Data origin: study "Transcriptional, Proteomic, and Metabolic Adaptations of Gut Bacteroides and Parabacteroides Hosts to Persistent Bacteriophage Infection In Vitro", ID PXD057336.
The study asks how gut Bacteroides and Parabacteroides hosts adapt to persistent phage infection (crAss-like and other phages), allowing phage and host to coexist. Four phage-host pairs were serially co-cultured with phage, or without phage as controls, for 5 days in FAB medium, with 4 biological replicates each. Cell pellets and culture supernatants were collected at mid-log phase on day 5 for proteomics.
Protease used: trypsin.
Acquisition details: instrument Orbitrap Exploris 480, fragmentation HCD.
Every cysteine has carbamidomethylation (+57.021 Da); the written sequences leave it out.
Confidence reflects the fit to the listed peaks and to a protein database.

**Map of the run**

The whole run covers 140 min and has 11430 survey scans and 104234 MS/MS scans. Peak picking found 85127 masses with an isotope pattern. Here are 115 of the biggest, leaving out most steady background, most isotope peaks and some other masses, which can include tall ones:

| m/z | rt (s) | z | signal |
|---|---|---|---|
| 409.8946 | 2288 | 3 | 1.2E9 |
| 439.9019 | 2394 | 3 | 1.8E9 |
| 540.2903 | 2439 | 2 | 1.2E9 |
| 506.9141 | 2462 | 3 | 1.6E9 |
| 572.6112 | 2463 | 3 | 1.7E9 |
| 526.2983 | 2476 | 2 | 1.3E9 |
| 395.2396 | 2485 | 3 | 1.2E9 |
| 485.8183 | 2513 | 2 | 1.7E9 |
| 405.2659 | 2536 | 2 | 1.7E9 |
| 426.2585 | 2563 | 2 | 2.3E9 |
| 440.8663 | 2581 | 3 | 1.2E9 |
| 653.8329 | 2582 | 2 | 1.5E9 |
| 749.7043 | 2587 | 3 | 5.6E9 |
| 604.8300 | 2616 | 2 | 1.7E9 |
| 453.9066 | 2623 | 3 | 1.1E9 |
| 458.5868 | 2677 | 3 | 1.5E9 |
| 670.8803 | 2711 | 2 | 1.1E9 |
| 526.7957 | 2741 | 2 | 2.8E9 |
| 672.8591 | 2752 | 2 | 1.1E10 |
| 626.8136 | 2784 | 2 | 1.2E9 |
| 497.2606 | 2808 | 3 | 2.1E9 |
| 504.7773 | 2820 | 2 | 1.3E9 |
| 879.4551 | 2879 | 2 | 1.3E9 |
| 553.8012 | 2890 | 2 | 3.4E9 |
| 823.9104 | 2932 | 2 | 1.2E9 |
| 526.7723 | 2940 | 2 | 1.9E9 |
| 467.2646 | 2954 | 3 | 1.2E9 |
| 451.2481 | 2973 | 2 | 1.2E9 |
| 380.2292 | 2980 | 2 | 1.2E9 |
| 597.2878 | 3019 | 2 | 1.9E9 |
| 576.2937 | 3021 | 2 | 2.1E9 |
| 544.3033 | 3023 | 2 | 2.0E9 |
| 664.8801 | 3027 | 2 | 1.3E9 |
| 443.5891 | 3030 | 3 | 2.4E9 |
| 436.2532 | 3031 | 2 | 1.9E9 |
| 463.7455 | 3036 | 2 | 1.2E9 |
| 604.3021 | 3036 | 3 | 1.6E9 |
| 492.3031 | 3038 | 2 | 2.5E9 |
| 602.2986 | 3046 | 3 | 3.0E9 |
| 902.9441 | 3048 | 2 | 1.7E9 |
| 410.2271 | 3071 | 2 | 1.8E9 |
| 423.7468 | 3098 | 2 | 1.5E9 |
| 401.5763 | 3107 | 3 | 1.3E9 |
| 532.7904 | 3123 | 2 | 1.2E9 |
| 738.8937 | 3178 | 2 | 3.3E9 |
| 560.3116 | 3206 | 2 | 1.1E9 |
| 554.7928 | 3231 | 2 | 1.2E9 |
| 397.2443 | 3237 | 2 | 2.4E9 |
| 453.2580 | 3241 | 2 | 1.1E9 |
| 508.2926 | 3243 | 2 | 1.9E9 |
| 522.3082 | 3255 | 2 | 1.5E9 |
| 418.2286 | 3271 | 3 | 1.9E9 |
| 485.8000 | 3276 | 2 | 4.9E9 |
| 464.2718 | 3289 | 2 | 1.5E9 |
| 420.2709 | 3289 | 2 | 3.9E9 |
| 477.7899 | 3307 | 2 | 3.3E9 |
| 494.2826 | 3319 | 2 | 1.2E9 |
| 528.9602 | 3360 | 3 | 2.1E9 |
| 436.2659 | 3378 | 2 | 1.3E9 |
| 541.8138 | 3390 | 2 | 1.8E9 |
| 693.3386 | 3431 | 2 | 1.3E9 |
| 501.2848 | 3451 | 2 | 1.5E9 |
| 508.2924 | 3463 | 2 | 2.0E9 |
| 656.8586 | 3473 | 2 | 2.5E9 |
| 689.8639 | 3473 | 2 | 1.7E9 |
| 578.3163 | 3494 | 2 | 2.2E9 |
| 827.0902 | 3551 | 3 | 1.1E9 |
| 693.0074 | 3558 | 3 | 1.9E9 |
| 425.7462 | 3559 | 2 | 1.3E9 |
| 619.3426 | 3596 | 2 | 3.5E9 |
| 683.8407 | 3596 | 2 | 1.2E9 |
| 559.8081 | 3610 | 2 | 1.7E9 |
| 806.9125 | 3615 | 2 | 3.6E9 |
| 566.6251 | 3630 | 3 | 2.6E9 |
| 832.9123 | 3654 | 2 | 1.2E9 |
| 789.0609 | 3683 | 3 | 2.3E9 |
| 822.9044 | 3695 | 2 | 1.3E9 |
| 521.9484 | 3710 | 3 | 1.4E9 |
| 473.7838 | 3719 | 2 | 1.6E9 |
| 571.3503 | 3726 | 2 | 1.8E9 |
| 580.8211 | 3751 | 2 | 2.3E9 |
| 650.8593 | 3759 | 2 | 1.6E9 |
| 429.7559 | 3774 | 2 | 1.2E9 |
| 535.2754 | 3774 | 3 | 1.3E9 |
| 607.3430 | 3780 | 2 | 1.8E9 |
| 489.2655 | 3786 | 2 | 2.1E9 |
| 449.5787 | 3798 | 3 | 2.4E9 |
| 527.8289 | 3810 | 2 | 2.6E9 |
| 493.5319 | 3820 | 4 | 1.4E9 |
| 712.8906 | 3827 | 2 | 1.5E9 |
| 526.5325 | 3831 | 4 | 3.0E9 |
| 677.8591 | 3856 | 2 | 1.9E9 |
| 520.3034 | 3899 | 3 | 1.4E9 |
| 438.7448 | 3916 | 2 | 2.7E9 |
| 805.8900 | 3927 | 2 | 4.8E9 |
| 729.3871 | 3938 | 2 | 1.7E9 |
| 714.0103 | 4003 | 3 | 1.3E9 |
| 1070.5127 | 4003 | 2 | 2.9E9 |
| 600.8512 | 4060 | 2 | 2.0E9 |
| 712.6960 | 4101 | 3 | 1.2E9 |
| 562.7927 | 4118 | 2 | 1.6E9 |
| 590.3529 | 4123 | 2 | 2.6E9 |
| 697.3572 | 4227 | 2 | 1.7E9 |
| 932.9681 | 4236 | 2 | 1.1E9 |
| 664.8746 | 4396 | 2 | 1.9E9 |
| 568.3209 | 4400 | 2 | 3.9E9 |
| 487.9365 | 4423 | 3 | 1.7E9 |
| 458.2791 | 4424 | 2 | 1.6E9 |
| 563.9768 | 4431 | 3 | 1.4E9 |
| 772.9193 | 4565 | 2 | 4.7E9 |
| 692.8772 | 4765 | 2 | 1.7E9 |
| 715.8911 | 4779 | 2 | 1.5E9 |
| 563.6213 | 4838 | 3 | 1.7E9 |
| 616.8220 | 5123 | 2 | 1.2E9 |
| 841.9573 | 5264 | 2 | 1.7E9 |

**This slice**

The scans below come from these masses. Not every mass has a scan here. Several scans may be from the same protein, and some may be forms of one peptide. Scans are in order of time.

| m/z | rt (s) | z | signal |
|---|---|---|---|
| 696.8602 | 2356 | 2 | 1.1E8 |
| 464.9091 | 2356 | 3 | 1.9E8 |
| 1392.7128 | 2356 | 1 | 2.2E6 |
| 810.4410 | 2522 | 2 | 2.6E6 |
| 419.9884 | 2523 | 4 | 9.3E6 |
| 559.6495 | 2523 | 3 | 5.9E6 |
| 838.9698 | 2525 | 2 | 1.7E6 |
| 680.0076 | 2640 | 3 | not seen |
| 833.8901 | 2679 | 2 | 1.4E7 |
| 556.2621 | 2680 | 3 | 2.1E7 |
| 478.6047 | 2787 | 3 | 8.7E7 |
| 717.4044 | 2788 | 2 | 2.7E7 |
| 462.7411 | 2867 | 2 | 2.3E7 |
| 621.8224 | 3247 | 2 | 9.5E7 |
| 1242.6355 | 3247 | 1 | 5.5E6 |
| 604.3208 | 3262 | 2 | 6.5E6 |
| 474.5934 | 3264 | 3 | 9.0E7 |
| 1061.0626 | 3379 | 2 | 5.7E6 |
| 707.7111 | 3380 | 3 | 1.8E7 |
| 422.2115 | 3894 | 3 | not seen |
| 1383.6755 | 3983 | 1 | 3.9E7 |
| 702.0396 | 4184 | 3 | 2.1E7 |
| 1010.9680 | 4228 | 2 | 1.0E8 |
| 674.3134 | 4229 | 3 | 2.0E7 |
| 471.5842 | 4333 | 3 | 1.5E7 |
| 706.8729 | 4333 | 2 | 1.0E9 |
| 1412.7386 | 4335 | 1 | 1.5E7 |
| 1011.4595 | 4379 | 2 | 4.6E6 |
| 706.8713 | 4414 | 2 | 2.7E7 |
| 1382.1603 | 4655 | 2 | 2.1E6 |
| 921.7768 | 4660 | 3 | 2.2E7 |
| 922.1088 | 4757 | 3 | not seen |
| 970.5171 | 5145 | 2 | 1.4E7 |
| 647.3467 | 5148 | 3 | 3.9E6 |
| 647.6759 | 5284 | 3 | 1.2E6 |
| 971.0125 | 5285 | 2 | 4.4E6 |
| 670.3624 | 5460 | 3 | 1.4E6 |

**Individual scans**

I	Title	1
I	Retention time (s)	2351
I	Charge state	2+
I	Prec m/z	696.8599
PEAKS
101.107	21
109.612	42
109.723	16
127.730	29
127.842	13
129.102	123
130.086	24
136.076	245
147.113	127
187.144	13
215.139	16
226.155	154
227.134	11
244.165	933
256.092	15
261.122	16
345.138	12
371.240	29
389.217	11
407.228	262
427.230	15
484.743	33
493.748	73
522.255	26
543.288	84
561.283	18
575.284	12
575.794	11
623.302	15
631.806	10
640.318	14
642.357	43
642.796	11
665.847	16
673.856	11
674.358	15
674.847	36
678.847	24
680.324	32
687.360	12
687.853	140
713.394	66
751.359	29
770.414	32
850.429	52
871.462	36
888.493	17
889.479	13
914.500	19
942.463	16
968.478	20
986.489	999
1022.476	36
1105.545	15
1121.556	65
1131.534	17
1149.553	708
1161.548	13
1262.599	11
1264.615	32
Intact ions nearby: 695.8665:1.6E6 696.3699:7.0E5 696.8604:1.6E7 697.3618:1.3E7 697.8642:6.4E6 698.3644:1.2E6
ID: ITRGDVAGTDYPK
Confidence: 99%
Source protein: DUF4988 domain-containing protein (DWX27_08200, A0A412P9Z9, Bacteroides intestinalis)
Identified fragments:
147.11 y1
244.17 y2
407.23 y3
522.26 y4
623.30 y5
680.32 y6
751.36 y7
850.43 y8
1022.48 y10
640.32 y12^2+
215.14 b2
371.24 b3
543.29 b5
642.36 b6
713.39 b7
770.41 b8
871.46 b9
986.49 b10
493.75 b10^2+
1149.55 b11
575.28 b11^2+
129.10 y1-18
130.09 y1-17
226.16 y2-18
389.22 y3-18
1161.55 y11-17
1262.60 y12-17
631.81 y12-17^2+
427.23 b9-18^2+
968.48 b10-18
484.74 b10-18^2+
1131.53 b11-18
187.14 a2
1121.56 a11
687.85 prec-18^2+
261.12 internal-YP
345.14 internal-AGTD
101.11 K immonium
136.08 Y immonium

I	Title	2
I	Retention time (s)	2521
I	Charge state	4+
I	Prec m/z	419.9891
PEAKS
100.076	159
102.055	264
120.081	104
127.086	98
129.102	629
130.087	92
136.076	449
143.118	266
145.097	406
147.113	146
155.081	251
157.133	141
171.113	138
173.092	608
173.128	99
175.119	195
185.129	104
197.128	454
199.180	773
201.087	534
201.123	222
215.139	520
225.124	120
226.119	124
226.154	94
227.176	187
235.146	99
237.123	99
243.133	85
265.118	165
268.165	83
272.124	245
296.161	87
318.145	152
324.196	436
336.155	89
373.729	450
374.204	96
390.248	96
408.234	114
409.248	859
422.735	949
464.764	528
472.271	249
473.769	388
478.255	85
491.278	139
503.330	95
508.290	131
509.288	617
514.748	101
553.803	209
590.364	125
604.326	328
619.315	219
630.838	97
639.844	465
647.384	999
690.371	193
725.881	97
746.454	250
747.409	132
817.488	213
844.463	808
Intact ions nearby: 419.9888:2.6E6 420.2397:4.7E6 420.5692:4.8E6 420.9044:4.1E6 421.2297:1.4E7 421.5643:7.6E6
ID: LIATATYVPKNDKSR
Confidence: 99%
Source protein: DUF4988 domain-containing protein (DWX27_08200, A0A412P9Z9, Bacteroides intestinalis)
Identified fragments:
175.12 y1
390.25 y3
619.32 y5
747.41 y6
374.20 y6^2+
844.46 y7
422.74 y7^2+
472.27 y8^2+
553.80 y9^2+
604.33 y10^2+
639.84 y11^2+
690.37 y12^2+
725.88 y13^2+
227.18 b2
630.84 y11-18^2+
199.18 a2
318.15 internal-ATY-18
336.16 internal-ATY
136.08 Y immonium
Likely co-fragmented peptide: ELAEAVGSTVKR (3+), giving b2 243.13, y4 503.33, y5 590.36, y6 647.38, y7 746.45, y8 817.49

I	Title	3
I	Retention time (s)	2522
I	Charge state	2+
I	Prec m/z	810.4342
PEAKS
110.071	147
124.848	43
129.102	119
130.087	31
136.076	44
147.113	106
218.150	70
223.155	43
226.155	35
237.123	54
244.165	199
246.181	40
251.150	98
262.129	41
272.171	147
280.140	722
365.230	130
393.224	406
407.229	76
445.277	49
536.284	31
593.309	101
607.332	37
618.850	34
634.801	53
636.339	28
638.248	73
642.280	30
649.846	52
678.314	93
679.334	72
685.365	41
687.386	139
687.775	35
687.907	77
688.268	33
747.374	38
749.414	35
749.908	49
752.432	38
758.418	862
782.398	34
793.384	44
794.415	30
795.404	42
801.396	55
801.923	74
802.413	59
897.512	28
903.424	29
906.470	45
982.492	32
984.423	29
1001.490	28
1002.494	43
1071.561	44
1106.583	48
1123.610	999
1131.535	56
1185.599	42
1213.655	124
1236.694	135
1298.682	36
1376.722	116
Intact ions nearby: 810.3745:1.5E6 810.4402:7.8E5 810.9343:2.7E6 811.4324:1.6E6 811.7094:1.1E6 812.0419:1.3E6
Compared with scan 1, the neutral mass is about 227.15 Da heavier. The peaks in common include scan 1's y1, y2 and y3. Moved by the same mass, divided by the ion's charge: scan 1's b10 to 1213.66 (b12 here), b10^2+ to 607.33 (b12^2+ here), b11 to 1376.72 (b13 here).
ID: VKITRGDVAGTDYPK
Confidence: 60%
Could also be: other - 40%
Source protein: DUF4988 domain-containing protein (DWX27_08200, A0A412P9Z9, Bacteroides intestinalis), if the peptide is right
Identified fragments:
147.11 y1
244.17 y2
407.23 y3
1213.66 b12
607.33 b12^2+
1376.72 b13
129.10 y1-18
130.09 y1-17
226.16 y2-18
801.92 prec-17^2+
136.08 Y immonium

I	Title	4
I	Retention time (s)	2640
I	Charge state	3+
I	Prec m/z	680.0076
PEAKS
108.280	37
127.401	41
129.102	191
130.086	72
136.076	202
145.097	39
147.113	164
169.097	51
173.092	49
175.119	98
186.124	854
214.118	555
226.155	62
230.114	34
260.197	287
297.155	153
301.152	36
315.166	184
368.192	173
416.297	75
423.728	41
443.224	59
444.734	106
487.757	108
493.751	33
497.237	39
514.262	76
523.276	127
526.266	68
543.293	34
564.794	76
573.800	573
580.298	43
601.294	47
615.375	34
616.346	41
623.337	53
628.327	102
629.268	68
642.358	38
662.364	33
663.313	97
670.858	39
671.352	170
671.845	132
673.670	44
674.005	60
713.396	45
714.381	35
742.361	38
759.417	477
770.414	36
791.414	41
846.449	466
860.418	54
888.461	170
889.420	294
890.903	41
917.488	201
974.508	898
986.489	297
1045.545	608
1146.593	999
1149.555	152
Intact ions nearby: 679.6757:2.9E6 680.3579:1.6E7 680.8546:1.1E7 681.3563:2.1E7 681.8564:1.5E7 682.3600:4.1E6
ID: ITRGDVAGTDYPKACGDLK via the M+1 peak
Confidence: 99%
Source protein: DUF4988 domain-containing protein (DWX27_08200, A0A412P9Z9, Bacteroides intestinalis)
Identified fragments:
147.11 y1
260.20 y2
663.31 y6
791.41 y7
888.46 y8
444.73 y8^2+
526.27 y9^2+
186.12 b3^2+
543.29 b5
642.36 b6
713.40 b7
770.41 b8
986.49 b10
493.75 b10^2+
1149.56 b11
889.42 b17^2+
129.10 y1-18
130.09 y1-17
673.67 prec-18^3+
674.01 prec-17^3+
230.11 internal-AGT
629.27 internal-PKACGD
136.08 Y immonium

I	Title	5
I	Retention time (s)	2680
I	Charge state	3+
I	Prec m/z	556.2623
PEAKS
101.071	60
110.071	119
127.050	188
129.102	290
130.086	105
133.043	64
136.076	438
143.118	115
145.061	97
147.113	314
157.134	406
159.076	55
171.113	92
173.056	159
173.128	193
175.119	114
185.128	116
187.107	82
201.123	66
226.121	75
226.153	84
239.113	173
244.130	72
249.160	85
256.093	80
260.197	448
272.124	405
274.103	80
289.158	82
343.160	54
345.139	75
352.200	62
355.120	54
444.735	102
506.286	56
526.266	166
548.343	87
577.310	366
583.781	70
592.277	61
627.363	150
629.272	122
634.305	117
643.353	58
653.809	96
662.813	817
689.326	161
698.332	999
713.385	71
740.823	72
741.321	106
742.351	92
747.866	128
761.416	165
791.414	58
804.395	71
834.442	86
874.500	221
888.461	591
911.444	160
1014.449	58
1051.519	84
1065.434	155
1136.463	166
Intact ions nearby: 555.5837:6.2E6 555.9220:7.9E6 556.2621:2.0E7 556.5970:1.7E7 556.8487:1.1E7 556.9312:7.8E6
ID: GDVAGTDYPKACGDLK
Confidence: 99%
Source protein: DUF4988 domain-containing protein (DWX27_08200, A0A412P9Z9, Bacteroides intestinalis)
Identified fragments:
147.11 y1
260.20 y2
592.28 y5
791.41 y7
888.46 y8
444.74 y8^2+
1051.52 y9
526.27 y9^2+
583.78 y10^2+
634.31 y11^2+
662.81 y12^2+
698.33 y13^2+
747.87 y14^2+
173.06 b2
272.12 b3
343.16 b4
129.10 y1-18
130.09 y1-17
653.81 y12-18^2+
689.33 y13-18^2+
145.06 a2
244.13 a3
143.12 internal-VA-28
159.08 internal-GT
171.11 internal-VA
226.15 internal-PK
256.09 internal-GTD-18
274.10 internal-GTD
345.14 internal-AGTD
629.27 internal-PKACGD
133.04 C(cam) immonium
136.08 Y immonium

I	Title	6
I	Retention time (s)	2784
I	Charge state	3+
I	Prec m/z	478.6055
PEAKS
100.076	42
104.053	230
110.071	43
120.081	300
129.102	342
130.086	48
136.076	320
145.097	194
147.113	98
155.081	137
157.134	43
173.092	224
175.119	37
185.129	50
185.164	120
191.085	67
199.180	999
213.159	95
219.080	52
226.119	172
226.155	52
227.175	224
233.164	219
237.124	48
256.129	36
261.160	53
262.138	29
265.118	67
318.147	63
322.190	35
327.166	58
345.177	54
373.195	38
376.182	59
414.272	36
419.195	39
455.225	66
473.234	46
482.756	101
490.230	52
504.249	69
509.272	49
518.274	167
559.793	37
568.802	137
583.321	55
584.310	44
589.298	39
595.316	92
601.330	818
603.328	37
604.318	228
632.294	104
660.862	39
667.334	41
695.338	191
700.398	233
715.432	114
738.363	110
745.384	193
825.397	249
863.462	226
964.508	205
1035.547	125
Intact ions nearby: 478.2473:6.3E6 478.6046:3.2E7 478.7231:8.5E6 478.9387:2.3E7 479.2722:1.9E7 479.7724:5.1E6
Relative to scan 2, this peptide measures about 243.13 Da lighter. Shared peaks include scan 2's b2. Shifted by that mass, divided by the ion's charge: that scan's y3 to 147.11 (y1 here), y5 to 376.18 (y3 here), y7 to 601.33 (y5 here), y10^2+ to 482.76 (y8^2+ here), y11^2+ to 518.27 (y9^2+ here).
ID: LIATATYVPKNDK
Confidence: 99%
Source protein: DUF4988 domain-containing protein (DWX27_08200, A0A412P9Z9, Bacteroides intestinalis)
Identified fragments:
147.11 y1
262.14 y2
376.18 y3
601.33 y5
700.40 y6
863.46 y7
964.51 y8
482.76 y8^2+
1035.55 y9
518.27 y9^2+
568.80 y10^2+
604.32 y11^2+
660.86 y12^2+
227.18 b2
129.10 y1-18
130.09 y1-17
583.32 y5-18
509.27 y9-18^2+
559.79 y10-18^2+
595.32 y11-18^2+
199.18 a2
145.10 internal-AT-28
155.08 internal-AT-18
157.13 internal-IA-28
173.09 internal-AT
185.13 internal-IA
226.16 internal-PK
237.12 internal-TY-28
265.12 internal-TY
345.18 internal-ATAT
455.23 internal-PKND
136.08 Y immonium

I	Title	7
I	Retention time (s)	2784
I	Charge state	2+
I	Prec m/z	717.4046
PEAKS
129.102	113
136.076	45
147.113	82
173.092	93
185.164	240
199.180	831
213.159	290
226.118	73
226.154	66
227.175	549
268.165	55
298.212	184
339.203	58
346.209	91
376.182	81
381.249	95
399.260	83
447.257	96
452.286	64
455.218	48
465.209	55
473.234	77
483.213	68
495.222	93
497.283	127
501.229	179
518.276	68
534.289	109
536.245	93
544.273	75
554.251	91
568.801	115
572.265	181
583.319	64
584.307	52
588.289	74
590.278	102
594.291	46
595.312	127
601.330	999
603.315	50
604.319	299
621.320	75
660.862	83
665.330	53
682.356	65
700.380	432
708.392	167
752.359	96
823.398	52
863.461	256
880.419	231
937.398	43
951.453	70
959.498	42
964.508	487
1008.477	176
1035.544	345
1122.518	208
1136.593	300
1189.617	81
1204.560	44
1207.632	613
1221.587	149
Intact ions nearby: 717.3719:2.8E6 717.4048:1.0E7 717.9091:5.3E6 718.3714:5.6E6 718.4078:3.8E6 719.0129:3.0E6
The same neutral mass as scan 6, at another charge and at about the same time. Recurring here: scan 6's y5, y7, y8, y9, y9^2+, y10^2+, y11^2+ and y12^2+.
ID: LIATATYVPKNDK
Confidence: 99%
Source protein: DUF4988 domain-containing protein (DWX27_08200, A0A412P9Z9, Bacteroides intestinalis)
Identified fragments:
147.11 y1
376.18 y3
601.33 y5
863.46 y7
964.51 y8
1035.54 y9
518.28 y9^2+
1136.59 y10
568.80 y10^2+
1207.63 y11
604.32 y11^2+
660.86 y12^2+
227.18 b2
298.21 b3
399.26 b4
129.10 y1-18
583.32 y5-18
584.31 y5-17
1189.62 y11-18
595.31 y11-18^2+
381.25 b4-18
452.29 b5-18
199.18 a2
708.39 prec-18^2+
173.09 internal-AT
226.15 internal-PK
136.08 Y immonium
Likely co-fragmented peptide: IVVNGAGASAVSCTK (2+), giving b2 213.16, y4 495.22, y5 594.29, y6 665.33, y7 752.36, y8 823.40, y9 880.42, y10 951.45, y11 1008.48, y12 1122.52, y13 1221.59

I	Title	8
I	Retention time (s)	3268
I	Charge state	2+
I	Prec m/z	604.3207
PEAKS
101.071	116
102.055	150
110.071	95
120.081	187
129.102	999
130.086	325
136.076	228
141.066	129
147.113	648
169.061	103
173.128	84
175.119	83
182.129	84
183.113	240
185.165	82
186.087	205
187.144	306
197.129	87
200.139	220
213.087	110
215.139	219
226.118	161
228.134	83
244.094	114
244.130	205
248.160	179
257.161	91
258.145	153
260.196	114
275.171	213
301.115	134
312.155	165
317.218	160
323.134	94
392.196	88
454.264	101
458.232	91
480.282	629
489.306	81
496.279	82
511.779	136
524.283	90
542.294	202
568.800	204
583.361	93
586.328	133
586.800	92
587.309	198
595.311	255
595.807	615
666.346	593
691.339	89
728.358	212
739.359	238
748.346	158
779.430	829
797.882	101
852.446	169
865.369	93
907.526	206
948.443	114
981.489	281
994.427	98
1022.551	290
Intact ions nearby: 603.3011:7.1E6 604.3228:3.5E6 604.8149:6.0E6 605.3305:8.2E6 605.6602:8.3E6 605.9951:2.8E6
ID: ANDKLADYGLK
Confidence: 99%
Source protein: DUF4988 domain-containing protein (DWX27_08200, A0A412P9Z9, Bacteroides intestinalis)
Identified fragments:
147.11 y1
260.20 y2
317.22 y3
480.28 y4
595.31 y5
666.35 y6
779.43 y7
907.53 y8
454.26 y8^2+
1022.55 y9
511.78 y9^2+
568.80 y10^2+
186.09 b2
301.12 b3
542.29 b5
728.36 b7
948.44 b9
129.10 y1-18
130.09 y1-17
169.06 b2-17
524.28 b5-18
595.81 prec-17^2+
244.13 internal-DK
136.08 Y immonium

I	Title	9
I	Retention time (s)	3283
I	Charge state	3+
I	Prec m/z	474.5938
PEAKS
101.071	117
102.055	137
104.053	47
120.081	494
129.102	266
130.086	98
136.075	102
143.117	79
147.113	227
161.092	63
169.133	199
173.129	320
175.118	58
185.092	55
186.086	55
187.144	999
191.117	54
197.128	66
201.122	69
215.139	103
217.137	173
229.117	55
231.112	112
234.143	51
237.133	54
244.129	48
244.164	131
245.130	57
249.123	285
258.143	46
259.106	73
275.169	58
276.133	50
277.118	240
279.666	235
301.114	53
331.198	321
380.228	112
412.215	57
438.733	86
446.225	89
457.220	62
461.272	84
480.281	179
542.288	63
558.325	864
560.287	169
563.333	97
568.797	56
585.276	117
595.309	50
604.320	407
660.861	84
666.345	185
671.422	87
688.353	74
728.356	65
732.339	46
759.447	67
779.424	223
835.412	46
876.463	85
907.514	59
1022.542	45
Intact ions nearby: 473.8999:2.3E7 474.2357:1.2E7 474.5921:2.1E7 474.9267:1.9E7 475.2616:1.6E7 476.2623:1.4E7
Relative to scan 8, the neutral mass is about 214.13 Da heavier. The two peak together, so the shorter may have broken off the longer in the ion source. Shared peaks include that scan's y1, y4, y5, y6, y7, y8, y9 and y10^2+.
ID: TIANDKLADYGLK
Confidence: 99%
Source protein: DUF4988 domain-containing protein (DWX27_08200, A0A412P9Z9, Bacteroides intestinalis)
Identified fragments:
147.11 y1
480.28 y4
595.31 y5
666.35 y6
779.42 y7
907.51 y8
1022.54 y9
568.80 y10^2+
604.32 y11^2+
660.86 y12^2+
215.14 b2
129.10 y1-18
130.09 y1-17
560.29 y10-17^2+
197.13 b2-18
187.14 a2
301.11 internal-AND
136.08 Y immonium
Likely co-fragmented peptide: VHGYQFEIDPSK (3+), giving y2 234.14, b2 237.13, y3 331.20, y4 446.23, b4 457.22, b5 585.28, y6 688.35, y7 835.41

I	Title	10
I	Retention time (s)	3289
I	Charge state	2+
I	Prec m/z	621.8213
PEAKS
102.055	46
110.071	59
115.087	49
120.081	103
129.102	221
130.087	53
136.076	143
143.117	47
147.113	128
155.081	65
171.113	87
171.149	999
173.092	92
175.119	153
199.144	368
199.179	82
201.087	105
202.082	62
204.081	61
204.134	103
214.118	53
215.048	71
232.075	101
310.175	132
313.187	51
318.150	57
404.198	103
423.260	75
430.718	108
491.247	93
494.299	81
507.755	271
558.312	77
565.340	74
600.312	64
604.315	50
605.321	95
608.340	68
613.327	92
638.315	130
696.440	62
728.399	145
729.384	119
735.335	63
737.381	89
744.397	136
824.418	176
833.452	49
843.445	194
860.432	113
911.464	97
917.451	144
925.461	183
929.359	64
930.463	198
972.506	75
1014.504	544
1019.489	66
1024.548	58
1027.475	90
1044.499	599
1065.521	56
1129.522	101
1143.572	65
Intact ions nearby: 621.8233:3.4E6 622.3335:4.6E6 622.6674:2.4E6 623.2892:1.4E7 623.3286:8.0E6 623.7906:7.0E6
ID: VVNSDYAAIYK
Confidence: 99%
Source protein: DUF4988 domain-containing protein (DWX27_08200, A0A412P9Z9, Bacteroides intestinalis)
Identified fragments:
147.11 y1
310.18 y2
423.26 y3
494.30 y4
565.34 y5
728.40 y6
930.46 y8
1044.50 y9
1143.57 y10
199.14 b2
313.19 b3
129.10 y1-18
130.09 y1-17
1027.48 y9-17
171.15 a2
136.08 Y immonium
Likely co-fragmented peptide: IGM(ox)TSVFSAEGK (2+), giving b2 171.11, y2 204.13, b3 318.15, y5 491.25, y6 638.32, y7 737.38, y8 824.42, y9 925.46, y11 1129.52

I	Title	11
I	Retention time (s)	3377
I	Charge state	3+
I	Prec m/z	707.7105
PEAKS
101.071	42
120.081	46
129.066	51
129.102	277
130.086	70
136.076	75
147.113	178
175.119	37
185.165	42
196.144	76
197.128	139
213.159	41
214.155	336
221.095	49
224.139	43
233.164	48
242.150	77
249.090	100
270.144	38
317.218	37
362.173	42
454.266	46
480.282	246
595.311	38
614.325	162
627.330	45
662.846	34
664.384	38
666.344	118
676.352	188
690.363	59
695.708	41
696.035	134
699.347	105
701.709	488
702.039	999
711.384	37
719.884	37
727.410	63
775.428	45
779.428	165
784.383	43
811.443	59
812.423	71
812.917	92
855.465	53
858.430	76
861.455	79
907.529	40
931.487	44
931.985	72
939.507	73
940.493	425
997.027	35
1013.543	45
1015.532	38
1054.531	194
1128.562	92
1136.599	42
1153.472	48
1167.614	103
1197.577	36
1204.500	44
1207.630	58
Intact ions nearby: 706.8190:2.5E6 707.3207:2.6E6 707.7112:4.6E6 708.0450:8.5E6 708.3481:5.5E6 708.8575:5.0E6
Relative to scan 9, this peptide measures about 699.35 Da heavier. Shared peaks include scan 9's y1, y4, y5, y6, y7 and y8.
ID: QIGTGDKTIANDKLADYGLK
Confidence: 99%
Source protein: DUF4988 domain-containing protein (DWX27_08200, A0A412P9Z9, Bacteroides intestinalis)
Identified fragments:
147.11 y1
317.22 y3
480.28 y4
595.31 y5
666.34 y6
779.43 y7
907.53 y8
454.27 y8^2+
1136.60 y10
1207.63 y11
711.38 y13^2+
775.43 y14^2+
861.46 y16^2+
940.49 y18^2+
627.33 y18^3+
997.03 y19^2+
242.15 b2
129.10 y1-18
130.09 y1-17
931.49 y18-18^2+
931.99 y18-17^2+
224.14 b2-18
784.38 b8-17
1197.58 b12-17
662.85 b13-18^2+
719.88 b14-17^2+
812.42 b16-18^2+
812.92 b16-17^2+
101.07 a1
214.16 a2
701.71 prec-18^3+
702.04 prec-17^3+
136.08 Y immonium
Likely co-fragmented peptide: M(ox)TIDQFNFAGKK (2+), giving b2 249.09, b3 362.17, y7 811.44, y8 939.51, y9 1054.53, y10 1167.61

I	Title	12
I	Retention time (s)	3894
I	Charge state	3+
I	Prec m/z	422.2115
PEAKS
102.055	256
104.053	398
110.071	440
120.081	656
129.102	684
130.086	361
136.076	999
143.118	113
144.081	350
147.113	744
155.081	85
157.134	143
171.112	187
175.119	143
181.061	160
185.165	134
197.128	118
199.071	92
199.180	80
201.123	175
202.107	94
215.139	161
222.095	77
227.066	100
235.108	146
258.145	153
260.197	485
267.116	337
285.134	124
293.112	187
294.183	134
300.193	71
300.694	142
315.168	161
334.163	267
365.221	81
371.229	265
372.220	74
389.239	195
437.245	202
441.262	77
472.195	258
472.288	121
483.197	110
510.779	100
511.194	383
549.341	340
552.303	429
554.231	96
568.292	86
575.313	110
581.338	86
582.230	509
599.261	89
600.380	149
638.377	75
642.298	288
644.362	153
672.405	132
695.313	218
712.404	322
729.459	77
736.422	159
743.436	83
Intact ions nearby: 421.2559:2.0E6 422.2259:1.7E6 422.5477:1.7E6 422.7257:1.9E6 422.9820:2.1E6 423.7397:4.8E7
ID: EDFHAIYELK
Confidence: 99%
Source protein: DUF4988 domain-containing protein (DWX27_08200, A0A412P9Z9, Bacteroides intestinalis)
Identified fragments:
147.11 y1
260.20 y2
389.24 y3
552.30 y4
736.42 y6
437.25 y7^2+
510.78 y8^2+
568.29 y9^2+
129.10 y1-18
130.09 y1-17
371.23 y3-18
227.07 b2-18
511.19 b4-18
582.23 b5-18
695.31 b6-18
102.06 a1
285.13 internal-FH
293.11 internal-YE
110.07 H immonium
120.08 F immonium
136.08 Y immonium

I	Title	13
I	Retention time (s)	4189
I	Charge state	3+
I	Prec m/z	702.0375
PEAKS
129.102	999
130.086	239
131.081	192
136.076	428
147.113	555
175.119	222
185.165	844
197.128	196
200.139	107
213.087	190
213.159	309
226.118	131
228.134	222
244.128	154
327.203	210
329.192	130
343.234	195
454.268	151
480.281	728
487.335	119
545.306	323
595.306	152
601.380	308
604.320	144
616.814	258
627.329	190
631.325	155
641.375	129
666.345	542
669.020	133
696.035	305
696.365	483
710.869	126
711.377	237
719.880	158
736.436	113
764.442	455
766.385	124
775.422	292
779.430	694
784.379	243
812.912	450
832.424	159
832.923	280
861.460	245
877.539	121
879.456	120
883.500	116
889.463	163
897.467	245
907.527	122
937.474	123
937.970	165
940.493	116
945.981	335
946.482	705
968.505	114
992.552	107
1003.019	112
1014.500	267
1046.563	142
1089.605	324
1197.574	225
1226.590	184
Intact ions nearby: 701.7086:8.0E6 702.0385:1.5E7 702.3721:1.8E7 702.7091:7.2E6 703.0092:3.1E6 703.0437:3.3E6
Against scan 11, this peptide measures about 17.02 Da lighter. Recurring here: scan 11's y5, y6, y7, y8, y8^2+, y16^2+, y18^2+ and y18^3+.
ID: (pyro)-QIGTGDKTIANDKLADYGLK
Confidence: 99%
Source protein: DUF4988 domain-containing protein (DWX27_08200, A0A412P9Z9, Bacteroides intestinalis)
Identified fragments:
147.11 y1
480.28 y4
595.31 y5
666.35 y6
779.43 y7
907.53 y8
454.27 y8^2+
604.32 y11^2+
861.46 y16^2+
940.49 y18^2+
627.33 y18^3+
784.38 b8
897.47 b9
968.51 b10
1197.57 b12
719.88 b14^2+
812.91 b16^2+
129.10 y1-18
130.09 y1-17
879.46 b9-18
710.87 b14-18^2+
197.13 a2
696.04 prec-18^3+
696.37 prec-17^3+
244.13 internal-DK
343.23 internal-KTI
136.08 Y immonium
Likely co-fragmented peptide: VINLDKDSEPDIYNAIKR (3+), giving y1 175.12, b2 213.16, b3 327.20, y4 487.34, y5 601.38, y6 764.44, y8 992.55, y9 1089.61, b11 1226.59

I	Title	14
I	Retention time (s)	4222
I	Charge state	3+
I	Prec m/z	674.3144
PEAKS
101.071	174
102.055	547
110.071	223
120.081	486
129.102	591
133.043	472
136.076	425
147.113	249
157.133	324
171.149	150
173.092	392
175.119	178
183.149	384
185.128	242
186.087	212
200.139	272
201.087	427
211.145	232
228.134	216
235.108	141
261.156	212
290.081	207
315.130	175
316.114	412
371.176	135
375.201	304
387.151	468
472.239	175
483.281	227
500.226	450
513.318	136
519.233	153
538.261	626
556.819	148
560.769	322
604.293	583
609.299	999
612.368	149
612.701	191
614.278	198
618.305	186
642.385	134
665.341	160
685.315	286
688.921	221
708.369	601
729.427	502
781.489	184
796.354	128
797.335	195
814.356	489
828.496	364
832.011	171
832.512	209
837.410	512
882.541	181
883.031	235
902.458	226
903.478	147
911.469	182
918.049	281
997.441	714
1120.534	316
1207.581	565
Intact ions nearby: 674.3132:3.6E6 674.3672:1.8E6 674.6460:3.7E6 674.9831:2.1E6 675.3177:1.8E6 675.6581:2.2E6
ID: AEDAINAEPLCEVAYNNK
Confidence: 99%
Source protein: DUF4988 domain-containing protein (DWX27_08200, A0A412P9Z9, Bacteroides intestinalis)
Identified fragments:
147.11 y1
261.16 y2
375.20 y3
538.26 y4
609.30 y5
708.37 y6
837.41 y7
997.44 y8
1207.58 y10
604.29 y10^2+
201.09 b2
316.11 b3
387.15 b4
614.28 b6
685.32 b7
814.36 b8
129.10 y1-18
796.35 b8-18
797.34 b8-17
173.09 a2
157.13 internal-AI-28
183.15 internal-PL-28
185.13 internal-AI
186.09 internal-NA
200.14 internal-IN-28
211.15 internal-PL
228.13 internal-IN
235.11 internal-AY
290.08 internal-CE
315.13 internal-NAE
371.18 internal-PLC
102.06 E immonium
133.04 C(cam) immonium
136.08 Y immonium

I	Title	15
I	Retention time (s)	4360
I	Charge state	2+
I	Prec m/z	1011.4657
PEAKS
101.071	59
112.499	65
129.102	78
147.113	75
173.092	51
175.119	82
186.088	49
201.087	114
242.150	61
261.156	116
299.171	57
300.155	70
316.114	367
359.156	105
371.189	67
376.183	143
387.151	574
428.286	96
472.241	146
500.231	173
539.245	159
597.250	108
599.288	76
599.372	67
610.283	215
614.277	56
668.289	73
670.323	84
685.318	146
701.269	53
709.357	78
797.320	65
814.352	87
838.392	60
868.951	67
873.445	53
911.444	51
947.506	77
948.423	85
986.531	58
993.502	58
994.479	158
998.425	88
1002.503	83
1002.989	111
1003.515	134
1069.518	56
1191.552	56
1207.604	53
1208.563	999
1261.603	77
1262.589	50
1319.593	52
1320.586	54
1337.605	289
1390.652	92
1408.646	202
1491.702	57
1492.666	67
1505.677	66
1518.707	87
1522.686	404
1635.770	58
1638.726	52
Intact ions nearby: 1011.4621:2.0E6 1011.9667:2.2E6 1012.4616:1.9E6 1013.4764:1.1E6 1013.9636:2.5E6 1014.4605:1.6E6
Against scan 14, the neutral mass is about 1.00 Da heavier. Recurring here: that scan's b2, b3, b4, b6, b7, b8, y1 and y2. Shifted by that mass: that scan's y4 to 539.25, y5 to 610.28, y6 to 709.36, y7 to 838.39, y8 to 998.43.
ID: AEDAINAEPLCEVAYN(deam)NK
Confidence: 85%
Could also be: AEDAINAEPLCEVAYNN(deam)K - 10%
Positional isomers that this scan does not fully resolve.
Source protein: DUF4988 domain-containing protein (DWX27_08200, A0A412P9Z9, Bacteroides intestinalis)
Identified fragments (best match):
147.11 y1
261.16 y2
376.18 y3
539.25 y4
610.28 y5
709.36 y6
838.39 y7
998.43 y8
1208.56 y10
1337.61 y11
1408.65 y12
1522.69 y13
1635.77 y14
201.09 b2
316.11 b3
387.15 b4
500.23 b5
614.28 b6
685.32 b7
814.35 b8
129.10 y1-18
359.16 y3-17
1319.59 y11-18
1320.59 y11-17
597.25 b6-17
668.29 b7-17
173.09 a2
472.24 a5
186.09 internal-NA
299.17 internal-AIN
300.16 internal-DAI
599.29 internal-PLCEV
670.32 internal-PLCEVA

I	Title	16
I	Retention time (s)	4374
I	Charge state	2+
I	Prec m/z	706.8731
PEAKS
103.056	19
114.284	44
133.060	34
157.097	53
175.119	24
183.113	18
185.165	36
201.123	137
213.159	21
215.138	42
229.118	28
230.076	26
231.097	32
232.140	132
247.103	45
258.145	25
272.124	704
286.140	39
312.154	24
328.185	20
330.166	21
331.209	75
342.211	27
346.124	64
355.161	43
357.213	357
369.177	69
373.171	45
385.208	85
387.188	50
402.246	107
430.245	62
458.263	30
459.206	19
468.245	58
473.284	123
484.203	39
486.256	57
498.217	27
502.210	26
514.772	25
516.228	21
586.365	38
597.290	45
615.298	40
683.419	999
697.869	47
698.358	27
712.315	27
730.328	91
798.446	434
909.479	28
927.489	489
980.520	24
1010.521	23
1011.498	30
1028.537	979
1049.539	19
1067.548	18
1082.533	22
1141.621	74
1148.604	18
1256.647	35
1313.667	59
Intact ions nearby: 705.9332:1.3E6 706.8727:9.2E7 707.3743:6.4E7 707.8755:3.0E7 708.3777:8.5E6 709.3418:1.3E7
ID: VGDITEDPIAAVGR
Confidence: 99%
Source protein: DUF4988 domain-containing protein (DWX27_08200, A0A412P9Z9, Bacteroides intestinalis)
Identified fragments:
175.12 y1
232.14 y2
331.21 y3
402.25 y4
473.28 y5
586.37 y6
683.42 y7
342.21 y7^2+
798.45 y8
927.49 y9
1028.54 y10
514.77 y10^2+
1141.62 y11
1256.65 y12
1313.67 y13
157.10 b2
272.12 b3
385.21 b4
486.26 b5
615.30 b6
730.33 b7
1011.50 b10
1082.53 b11
909.48 y9-18
1010.52 y10-18
468.25 b5-18
597.29 b6-18
712.32 b7-18
357.21 a4
458.26 a5
697.87 prec-18^2+
698.36 prec-17^2+
201.12 internal-DI-28
215.14 internal-IT
229.12 internal-DI
231.10 internal-TE
286.14 internal-GDI
312.15 internal-DIT-18
330.17 internal-DIT
346.12 internal-TED
387.19 internal-GDIT
459.21 internal-DITE

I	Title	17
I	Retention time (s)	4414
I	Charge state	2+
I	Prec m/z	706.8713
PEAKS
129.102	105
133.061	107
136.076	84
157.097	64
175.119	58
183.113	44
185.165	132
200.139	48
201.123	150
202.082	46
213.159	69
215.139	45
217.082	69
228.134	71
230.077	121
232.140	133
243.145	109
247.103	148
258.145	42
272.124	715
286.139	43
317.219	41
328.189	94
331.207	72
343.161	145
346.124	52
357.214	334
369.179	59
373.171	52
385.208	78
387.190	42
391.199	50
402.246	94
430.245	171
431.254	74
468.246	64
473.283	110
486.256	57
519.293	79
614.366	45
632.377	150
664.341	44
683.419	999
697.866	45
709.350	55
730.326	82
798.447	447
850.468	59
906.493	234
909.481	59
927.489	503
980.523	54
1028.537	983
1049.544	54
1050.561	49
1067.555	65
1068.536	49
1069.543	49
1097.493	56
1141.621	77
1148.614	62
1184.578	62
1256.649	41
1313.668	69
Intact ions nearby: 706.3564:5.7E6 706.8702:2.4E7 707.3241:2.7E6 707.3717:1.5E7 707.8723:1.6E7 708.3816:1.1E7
Same precursor as scan 16. The peaks in common include scan 16's y5, y7, y8, y9, y10, y11, y12 and y13.
ID: VGDITEDPIAAVGR
Confidence: 99%
Source protein: DUF4988 domain-containing protein (DWX27_08200, A0A412P9Z9, Bacteroides intestinalis)
Identified fragments:
175.12 y1
232.14 y2
331.21 y3
402.25 y4
473.28 y5
683.42 y7
798.45 y8
927.49 y9
1028.54 y10
1141.62 y11
1256.65 y12
1313.67 y13
157.10 b2
272.12 b3
385.21 b4
486.26 b5
730.33 b7
909.48 y9-18
468.25 b5-18
129.10 a2
357.21 a4
697.87 prec-18^2+
215.14 internal-IT
228.13 internal-AVG
286.14 internal-GDI
346.12 internal-TED
387.19 internal-GDIT

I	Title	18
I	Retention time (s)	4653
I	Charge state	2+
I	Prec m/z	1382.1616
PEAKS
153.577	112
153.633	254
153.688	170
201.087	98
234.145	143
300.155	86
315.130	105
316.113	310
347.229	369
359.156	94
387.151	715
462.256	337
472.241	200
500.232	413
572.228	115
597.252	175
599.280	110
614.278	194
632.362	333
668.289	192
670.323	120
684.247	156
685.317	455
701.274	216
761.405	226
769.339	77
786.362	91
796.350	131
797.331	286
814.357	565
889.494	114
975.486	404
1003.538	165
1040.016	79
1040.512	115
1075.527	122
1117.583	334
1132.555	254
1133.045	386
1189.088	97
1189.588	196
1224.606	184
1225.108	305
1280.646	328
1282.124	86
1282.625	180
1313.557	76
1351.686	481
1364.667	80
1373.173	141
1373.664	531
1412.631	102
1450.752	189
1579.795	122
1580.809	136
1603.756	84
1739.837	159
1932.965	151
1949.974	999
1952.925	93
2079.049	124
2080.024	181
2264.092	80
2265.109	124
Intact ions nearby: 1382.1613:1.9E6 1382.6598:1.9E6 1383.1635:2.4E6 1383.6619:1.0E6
Relative to scan 14, this peptide measures about 742.39 Da heavier. Recurring here: scan 14's b2, b3, b4, b6, b7 and b8. Shifted by that mass: that scan's y1 to 889.49 (y8 here), y2 to 1003.54 (y9 here), y3 to 1117.58 (y10 here), y4 to 1280.65 (y11 here), y5 to 1351.69 (y12 here).
ID: AEDAINAEPLCEVAYNNKEGIDLSK
Confidence: 99%
Source protein: DUF4988 domain-containing protein (DWX27_08200, A0A412P9Z9, Bacteroides intestinalis)
Identified fragments:
234.15 y2
347.23 y3
462.26 y4
632.36 y6
761.41 y7
889.49 y8
1003.54 y9
1117.58 y10
1280.65 y11
1351.69 y12
1450.75 y13
1579.80 y14
1739.84 y15
1949.97 y17
975.49 y17^2+
1040.02 y18^2+
1075.53 y19^2+
2264.09 y20
1132.56 y20^2+
1189.09 y21^2+
1224.61 y22^2+
1282.12 y23^2+
201.09 b2
316.11 b3
387.15 b4
500.23 b5
614.28 b6
685.32 b7
814.36 b8
1313.56 b12
1412.63 b13
597.25 b6-17
668.29 b7-17
796.35 b8-18
797.33 b8-17
359.16 a4
472.24 a5
786.36 a8
300.16 internal-DAI
315.13 internal-NAE
670.32 internal-PLCEVA
1040.51 y18^2+ isotope
1189.59 y21^2+ isotope
1225.11 y22^2+ isotope
1282.63 y23^2+ isotope
1580.81 y14 isotope
2265.11 y20 isotope

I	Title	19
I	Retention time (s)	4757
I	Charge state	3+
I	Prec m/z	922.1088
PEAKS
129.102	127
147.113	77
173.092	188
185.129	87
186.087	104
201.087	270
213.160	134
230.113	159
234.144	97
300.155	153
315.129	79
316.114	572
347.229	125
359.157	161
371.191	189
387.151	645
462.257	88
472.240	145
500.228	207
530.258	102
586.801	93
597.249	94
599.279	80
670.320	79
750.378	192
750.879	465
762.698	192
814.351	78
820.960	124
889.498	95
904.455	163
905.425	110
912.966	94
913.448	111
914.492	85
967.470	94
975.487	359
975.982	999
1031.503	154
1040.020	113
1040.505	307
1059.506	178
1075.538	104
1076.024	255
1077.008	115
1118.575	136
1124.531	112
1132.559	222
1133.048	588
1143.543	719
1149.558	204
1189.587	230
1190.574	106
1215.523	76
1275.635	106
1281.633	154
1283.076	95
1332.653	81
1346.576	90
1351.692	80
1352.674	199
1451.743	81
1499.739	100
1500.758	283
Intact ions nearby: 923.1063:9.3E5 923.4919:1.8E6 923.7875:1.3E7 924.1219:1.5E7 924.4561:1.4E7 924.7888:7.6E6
Compared with scan 18, the neutral mass is about 1.00 Da heavier. The peaks in common include scan 18's b3, b4, b5, b8, y2, y3, y4 and y8. Shifted by that mass, divided by the ion's charge: scan 18's y10 to 1118.58, y11 to 1281.63, y12 to 1352.67, y13 to 1451.74, y17^2+ to 975.98.
ID: AEDAINAEPLCEVAYNN(deam)KEGIDLSK
Confidence: 55%
Could also be: AEDAINAEPLCEVAYN(deam)NKEGIDLSK - 45%
Positional isomers that this scan does not fully resolve.
Source protein: DUF4988 domain-containing protein (DWX27_08200, A0A412P9Z9, Bacteroides intestinalis)
Identified fragments (best match):
147.11 y1
234.14 y2
347.23 y3
462.26 y4
889.50 y8
1118.58 y10
1281.63 y11
1352.67 y12
1451.74 y13
975.98 y17^2+
1040.51 y18^2+
1076.02 y19^2+
1133.05 y20^2+
1189.59 y21^2+
201.09 b2
316.11 b3
387.15 b4
500.23 b5
814.35 b8
129.10 y1-18
967.47 y17-17^2+
1031.50 y18-18^2+
1124.53 y20-17^2+
597.25 b6-17
173.09 a2
359.16 a4
472.24 a5
185.13 internal-AI
186.09 internal-NA
300.16 internal-DAI
315.13 internal-NAE
670.32 internal-PLCEVA

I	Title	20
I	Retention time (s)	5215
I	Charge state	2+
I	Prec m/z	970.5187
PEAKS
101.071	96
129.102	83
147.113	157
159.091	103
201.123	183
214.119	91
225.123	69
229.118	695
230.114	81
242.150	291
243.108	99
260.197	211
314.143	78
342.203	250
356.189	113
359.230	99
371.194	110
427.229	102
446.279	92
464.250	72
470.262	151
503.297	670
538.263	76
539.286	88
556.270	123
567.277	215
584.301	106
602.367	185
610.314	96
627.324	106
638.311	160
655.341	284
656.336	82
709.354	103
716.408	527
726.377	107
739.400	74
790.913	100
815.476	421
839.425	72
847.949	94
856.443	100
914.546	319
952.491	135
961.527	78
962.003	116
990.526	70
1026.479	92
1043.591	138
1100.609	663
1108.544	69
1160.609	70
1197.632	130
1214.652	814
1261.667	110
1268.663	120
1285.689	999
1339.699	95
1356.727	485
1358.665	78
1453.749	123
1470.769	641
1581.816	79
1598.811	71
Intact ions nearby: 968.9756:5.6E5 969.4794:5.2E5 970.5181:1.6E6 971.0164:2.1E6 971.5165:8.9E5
ID: VELQNAANGEVVNVGWIK
Confidence: 99%
Source protein: DUF4988 domain-containing protein (DWX27_08200, A0A412P9Z9, Bacteroides intestinalis)
Identified fragments:
147.11 y1
260.20 y2
446.28 y3
503.30 y4
602.37 y5
716.41 y6
815.48 y7
914.55 y8
1043.59 y9
1100.61 y10
1214.65 y11
1285.69 y12
1356.73 y13
1470.77 y14
229.12 b2
342.20 b3
470.26 b4
584.30 b5
655.34 b6
726.38 b7
1026.48 b10
129.10 y1-18
1197.63 y11-17
1268.66 y12-17
1339.70 y13-17
1453.75 y14-17
790.91 y15-18^2+
847.95 y16-17^2+
567.28 b5-17
638.31 b6-17
709.35 b7-17
201.12 a2
962.00 prec-17^2+
214.12 internal-VN
242.15 internal-LQ
243.11 internal-QN
314.14 internal-QNA
371.19 internal-ELQ
427.23 internal-LQNA
101.07 Q immonium
159.09 W immonium

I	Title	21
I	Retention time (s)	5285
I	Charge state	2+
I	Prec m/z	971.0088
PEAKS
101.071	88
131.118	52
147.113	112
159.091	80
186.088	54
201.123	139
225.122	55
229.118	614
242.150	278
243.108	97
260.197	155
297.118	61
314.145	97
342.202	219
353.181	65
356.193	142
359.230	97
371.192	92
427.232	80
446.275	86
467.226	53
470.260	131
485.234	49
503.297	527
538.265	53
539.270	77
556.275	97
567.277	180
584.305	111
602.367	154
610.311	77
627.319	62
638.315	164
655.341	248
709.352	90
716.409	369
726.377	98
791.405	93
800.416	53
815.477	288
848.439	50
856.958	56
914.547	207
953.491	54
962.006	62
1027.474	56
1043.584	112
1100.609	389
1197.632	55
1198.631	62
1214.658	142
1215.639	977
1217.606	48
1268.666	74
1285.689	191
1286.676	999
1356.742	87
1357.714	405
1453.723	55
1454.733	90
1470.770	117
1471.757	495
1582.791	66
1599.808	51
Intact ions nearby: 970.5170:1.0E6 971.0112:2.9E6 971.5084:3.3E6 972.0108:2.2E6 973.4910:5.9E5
Compared with scan 20, the neutral mass is about 0.98 Da heavier. Shared peaks include that scan's y3, y4, y5, y6, y7, y8, y9 and y10. Shifted by that mass: that scan's b10 to 1027.47, y11 to 1215.64, y12 to 1286.68, y13 to 1357.71, y14 to 1471.76.
ID: VELQNAAN(deam)GEVVNVGWIK
Confidence: 99%
Source protein: DUF4988 domain-containing protein (DWX27_08200, A0A412P9Z9, Bacteroides intestinalis)
Identified fragments:
147.11 y1
260.20 y2
446.28 y3
503.30 y4
602.37 y5
716.41 y6
815.48 y7
914.55 y8
1043.58 y9
1100.61 y10
1215.64 y11
1286.68 y12
1357.71 y13
1471.76 y14
1599.81 y15
800.42 y15^2+
856.96 y16^2+
229.12 b2
342.20 b3
470.26 b4
584.31 b5
655.34 b6
726.38 b7
1027.47 b10
1197.63 y11-18
1268.67 y12-18
1454.73 y14-17
1582.79 y15-17
791.41 y15-18^2+
848.44 y16-17^2+
567.28 b5-17
638.32 b6-17
709.35 b7-17
201.12 a2
962.01 prec-18^2+
186.09 internal-NA
242.15 internal-LQ
243.11 internal-QN
314.15 internal-QNA
353.18 internal-ELQ-18
356.19 internal-LQN
371.19 internal-ELQ
427.23 internal-LQNA
485.23 internal-ELQN
101.07 Q immonium
159.09 W immonium
1198.63 y11-18 isotope

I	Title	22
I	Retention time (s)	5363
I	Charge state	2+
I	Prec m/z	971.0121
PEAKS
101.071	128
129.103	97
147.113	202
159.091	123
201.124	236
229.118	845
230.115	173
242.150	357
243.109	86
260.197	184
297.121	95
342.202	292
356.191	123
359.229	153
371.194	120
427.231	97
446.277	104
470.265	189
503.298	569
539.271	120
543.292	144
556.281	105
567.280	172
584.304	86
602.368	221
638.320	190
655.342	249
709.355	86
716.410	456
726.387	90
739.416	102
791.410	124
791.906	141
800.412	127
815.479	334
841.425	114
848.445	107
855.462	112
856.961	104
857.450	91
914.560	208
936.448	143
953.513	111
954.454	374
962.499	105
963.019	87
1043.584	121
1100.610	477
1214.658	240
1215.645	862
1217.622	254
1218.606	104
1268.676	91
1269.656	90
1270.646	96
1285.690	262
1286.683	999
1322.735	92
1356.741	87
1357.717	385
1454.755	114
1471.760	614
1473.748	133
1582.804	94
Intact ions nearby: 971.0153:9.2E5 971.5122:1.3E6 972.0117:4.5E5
Same precursor as scan 21. Recurring here: that scan's y9, y10, y11, y12, y13, y14, y15^2+ and y16^2+.
ID: VELQNAAN(deam)GEVVNVGWIK
Confidence: 98%
Source protein: DUF4988 domain-containing protein (DWX27_08200, A0A412P9Z9, Bacteroides intestinalis)
Identified fragments:
147.11 y1
260.20 y2
446.28 y3
503.30 y4
602.37 y5
716.41 y6
815.48 y7
914.56 y8
1043.58 y9
1100.61 y10
1215.65 y11
1286.68 y12
1357.72 y13
1471.76 y14
800.41 y15^2+
856.96 y16^2+
229.12 b2
342.20 b3
470.27 b4
584.30 b5
655.34 b6
726.39 b7
129.10 y1-18
1268.68 y12-18
1269.66 y12-17
1582.80 y15-17
791.41 y15-18^2+
791.91 y15-17^2+
848.45 y16-17^2+
567.28 b5-17
638.32 b6-17
709.36 b7-17
201.12 a2
962.50 prec-17^2+
242.15 internal-LQ
243.11 internal-QN
356.19 internal-LQN
371.19 internal-ELQ
427.23 internal-LQNA
101.07 Q immonium
159.09 W immonium

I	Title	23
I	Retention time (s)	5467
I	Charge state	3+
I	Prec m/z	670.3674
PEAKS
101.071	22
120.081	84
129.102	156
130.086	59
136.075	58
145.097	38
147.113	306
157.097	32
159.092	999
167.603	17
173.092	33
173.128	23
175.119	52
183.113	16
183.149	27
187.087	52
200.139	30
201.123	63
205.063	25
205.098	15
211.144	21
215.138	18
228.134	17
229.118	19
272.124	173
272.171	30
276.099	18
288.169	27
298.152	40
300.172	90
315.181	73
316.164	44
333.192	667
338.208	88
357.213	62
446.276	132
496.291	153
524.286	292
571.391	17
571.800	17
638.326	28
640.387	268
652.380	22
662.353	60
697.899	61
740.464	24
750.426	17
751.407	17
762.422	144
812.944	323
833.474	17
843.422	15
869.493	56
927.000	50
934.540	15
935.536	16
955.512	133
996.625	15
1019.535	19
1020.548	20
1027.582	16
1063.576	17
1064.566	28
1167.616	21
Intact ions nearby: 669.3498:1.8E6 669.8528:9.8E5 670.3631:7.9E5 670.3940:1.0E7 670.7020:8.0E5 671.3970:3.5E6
Relative to scan 16, the neutral mass is about 596.35 Da heavier. Recurring here: scan 16's b2, b3 and y1. Moved by the same mass, divided by the ion's charge: scan 16's y7^2+ to 640.39 (y12^2+ here), y10^2+ to 812.94 (y15^2+ here).
ID: VGDITEDPIAAVGRMPLVR
Confidence: 90%
Source protein: DUF4988 domain-containing protein (DWX27_08200, A0A412P9Z9, Bacteroides intestinalis)
Identified fragments:
175.12 y1
640.39 y12^2+
697.90 y13^2+
762.42 y14^2+
812.94 y15^2+
869.49 y16^2+
927.00 y17^2+
955.51 y18^2+
157.10 b2
272.12 b3
129.10 a2
228.13 internal-AVG

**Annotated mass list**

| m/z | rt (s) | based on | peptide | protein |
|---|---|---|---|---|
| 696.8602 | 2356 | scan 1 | ITRGDVAGTDYPK | DUF4988 domain-containing protein (A0A412P9Z9) |
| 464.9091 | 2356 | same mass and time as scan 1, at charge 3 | ITRGDVAGTDYPK | DUF4988 domain-containing protein (A0A412P9Z9) |
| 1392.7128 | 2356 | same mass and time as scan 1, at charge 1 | ITRGDVAGTDYPK | DUF4988 domain-containing protein (A0A412P9Z9) |
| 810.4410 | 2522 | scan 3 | VKITRGDVAGTDYPK (uncertain) | DUF4988 domain-containing protein (A0A412P9Z9), if the peptide is right |
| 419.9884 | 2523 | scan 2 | LIATATYVPKNDKSR | DUF4988 domain-containing protein (A0A412P9Z9) |
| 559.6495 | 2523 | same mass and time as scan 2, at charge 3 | LIATATYVPKNDKSR | DUF4988 domain-containing protein (A0A412P9Z9) |
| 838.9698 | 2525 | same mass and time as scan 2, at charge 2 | LIATATYVPKNDKSR | DUF4988 domain-containing protein (A0A412P9Z9) |
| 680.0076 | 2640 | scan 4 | ITRGDVAGTDYPKACGDLK via the M+1 peak | DUF4988 domain-containing protein (A0A412P9Z9) |
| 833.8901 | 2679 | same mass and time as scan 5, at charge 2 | GDVAGTDYPKACGDLK | DUF4988 domain-containing protein (A0A412P9Z9) |
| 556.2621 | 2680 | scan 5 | GDVAGTDYPKACGDLK | DUF4988 domain-containing protein (A0A412P9Z9) |
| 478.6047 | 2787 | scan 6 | LIATATYVPKNDK | DUF4988 domain-containing protein (A0A412P9Z9) |
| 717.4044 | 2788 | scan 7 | LIATATYVPKNDK | DUF4988 domain-containing protein (A0A412P9Z9) |
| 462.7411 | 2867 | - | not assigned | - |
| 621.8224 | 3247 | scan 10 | VVNSDYAAIYK | DUF4988 domain-containing protein (A0A412P9Z9) |
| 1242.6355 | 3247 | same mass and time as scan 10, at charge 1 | VVNSDYAAIYK | DUF4988 domain-containing protein (A0A412P9Z9) |
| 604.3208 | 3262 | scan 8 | ANDKLADYGLK | DUF4988 domain-containing protein (A0A412P9Z9) |
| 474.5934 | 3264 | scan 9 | TIANDKLADYGLK | DUF4988 domain-containing protein (A0A412P9Z9) |
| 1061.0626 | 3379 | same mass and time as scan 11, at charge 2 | QIGTGDKTIANDKLADYGLK | DUF4988 domain-containing protein (A0A412P9Z9) |
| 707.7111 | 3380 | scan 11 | QIGTGDKTIANDKLADYGLK | DUF4988 domain-containing protein (A0A412P9Z9) |
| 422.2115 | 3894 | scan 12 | EDFHAIYELK | DUF4988 domain-containing protein (A0A412P9Z9) |
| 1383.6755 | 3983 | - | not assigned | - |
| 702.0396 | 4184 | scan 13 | (pyro)-QIGTGDKTIANDKLADYGLK | DUF4988 domain-containing protein (A0A412P9Z9) |
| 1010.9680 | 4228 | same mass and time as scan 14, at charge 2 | AEDAINAEPLCEVAYNNK | DUF4988 domain-containing protein (A0A412P9Z9) |
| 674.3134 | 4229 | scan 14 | AEDAINAEPLCEVAYNNK | DUF4988 domain-containing protein (A0A412P9Z9) |
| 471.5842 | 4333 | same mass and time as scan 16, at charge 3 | VGDITEDPIAAVGR | DUF4988 domain-containing protein (A0A412P9Z9) |
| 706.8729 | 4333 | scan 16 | VGDITEDPIAAVGR | DUF4988 domain-containing protein (A0A412P9Z9) |
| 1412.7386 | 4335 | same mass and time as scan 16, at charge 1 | VGDITEDPIAAVGR | DUF4988 domain-containing protein (A0A412P9Z9) |
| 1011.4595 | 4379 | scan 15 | AEDAINAEPLCEVAYN(deam)NK (site uncertain) | DUF4988 domain-containing protein (A0A412P9Z9) |
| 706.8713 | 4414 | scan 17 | VGDITEDPIAAVGR | DUF4988 domain-containing protein (A0A412P9Z9) |
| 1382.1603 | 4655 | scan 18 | AEDAINAEPLCEVAYNNKEGIDLSK | DUF4988 domain-containing protein (A0A412P9Z9) |
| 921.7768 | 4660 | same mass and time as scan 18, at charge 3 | AEDAINAEPLCEVAYNNKEGIDLSK | DUF4988 domain-containing protein (A0A412P9Z9) |
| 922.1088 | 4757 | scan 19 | AEDAINAEPLCEVAYNN(deam)KEGIDLSK (site uncertain) | DUF4988 domain-containing protein (A0A412P9Z9) |
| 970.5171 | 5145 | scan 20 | VELQNAANGEVVNVGWIK | DUF4988 domain-containing protein (A0A412P9Z9) |
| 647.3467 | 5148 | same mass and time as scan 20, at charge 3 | VELQNAANGEVVNVGWIK | DUF4988 domain-containing protein (A0A412P9Z9) |
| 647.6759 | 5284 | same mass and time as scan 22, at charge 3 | VELQNAAN(deam)GEVVNVGWIK | DUF4988 domain-containing protein (A0A412P9Z9) |
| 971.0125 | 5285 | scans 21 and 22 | VELQNAAN(deam)GEVVNVGWIK | DUF4988 domain-containing protein (A0A412P9Z9) |
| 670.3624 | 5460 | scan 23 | VGDITEDPIAAVGRMPLVR | DUF4988 domain-containing protein (A0A412P9Z9) |

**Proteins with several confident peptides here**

- Scans 1, 2, 4, 5, 6, 7, 8, 9, 10, 11, 12, 13, 14, 15, 16, 17, 18, 19, 20, 21, 22 and 23: 15 peptides of DUF4988 domain-containing protein (DWX27_08200, A0A412P9Z9, Bacteroides intestinalis). These scans cover residues 331-341, 375-399, 416-435, 468-504, 507-525, 553-562 and 619-633 of its 963 residues. Scan 3 may belong here too.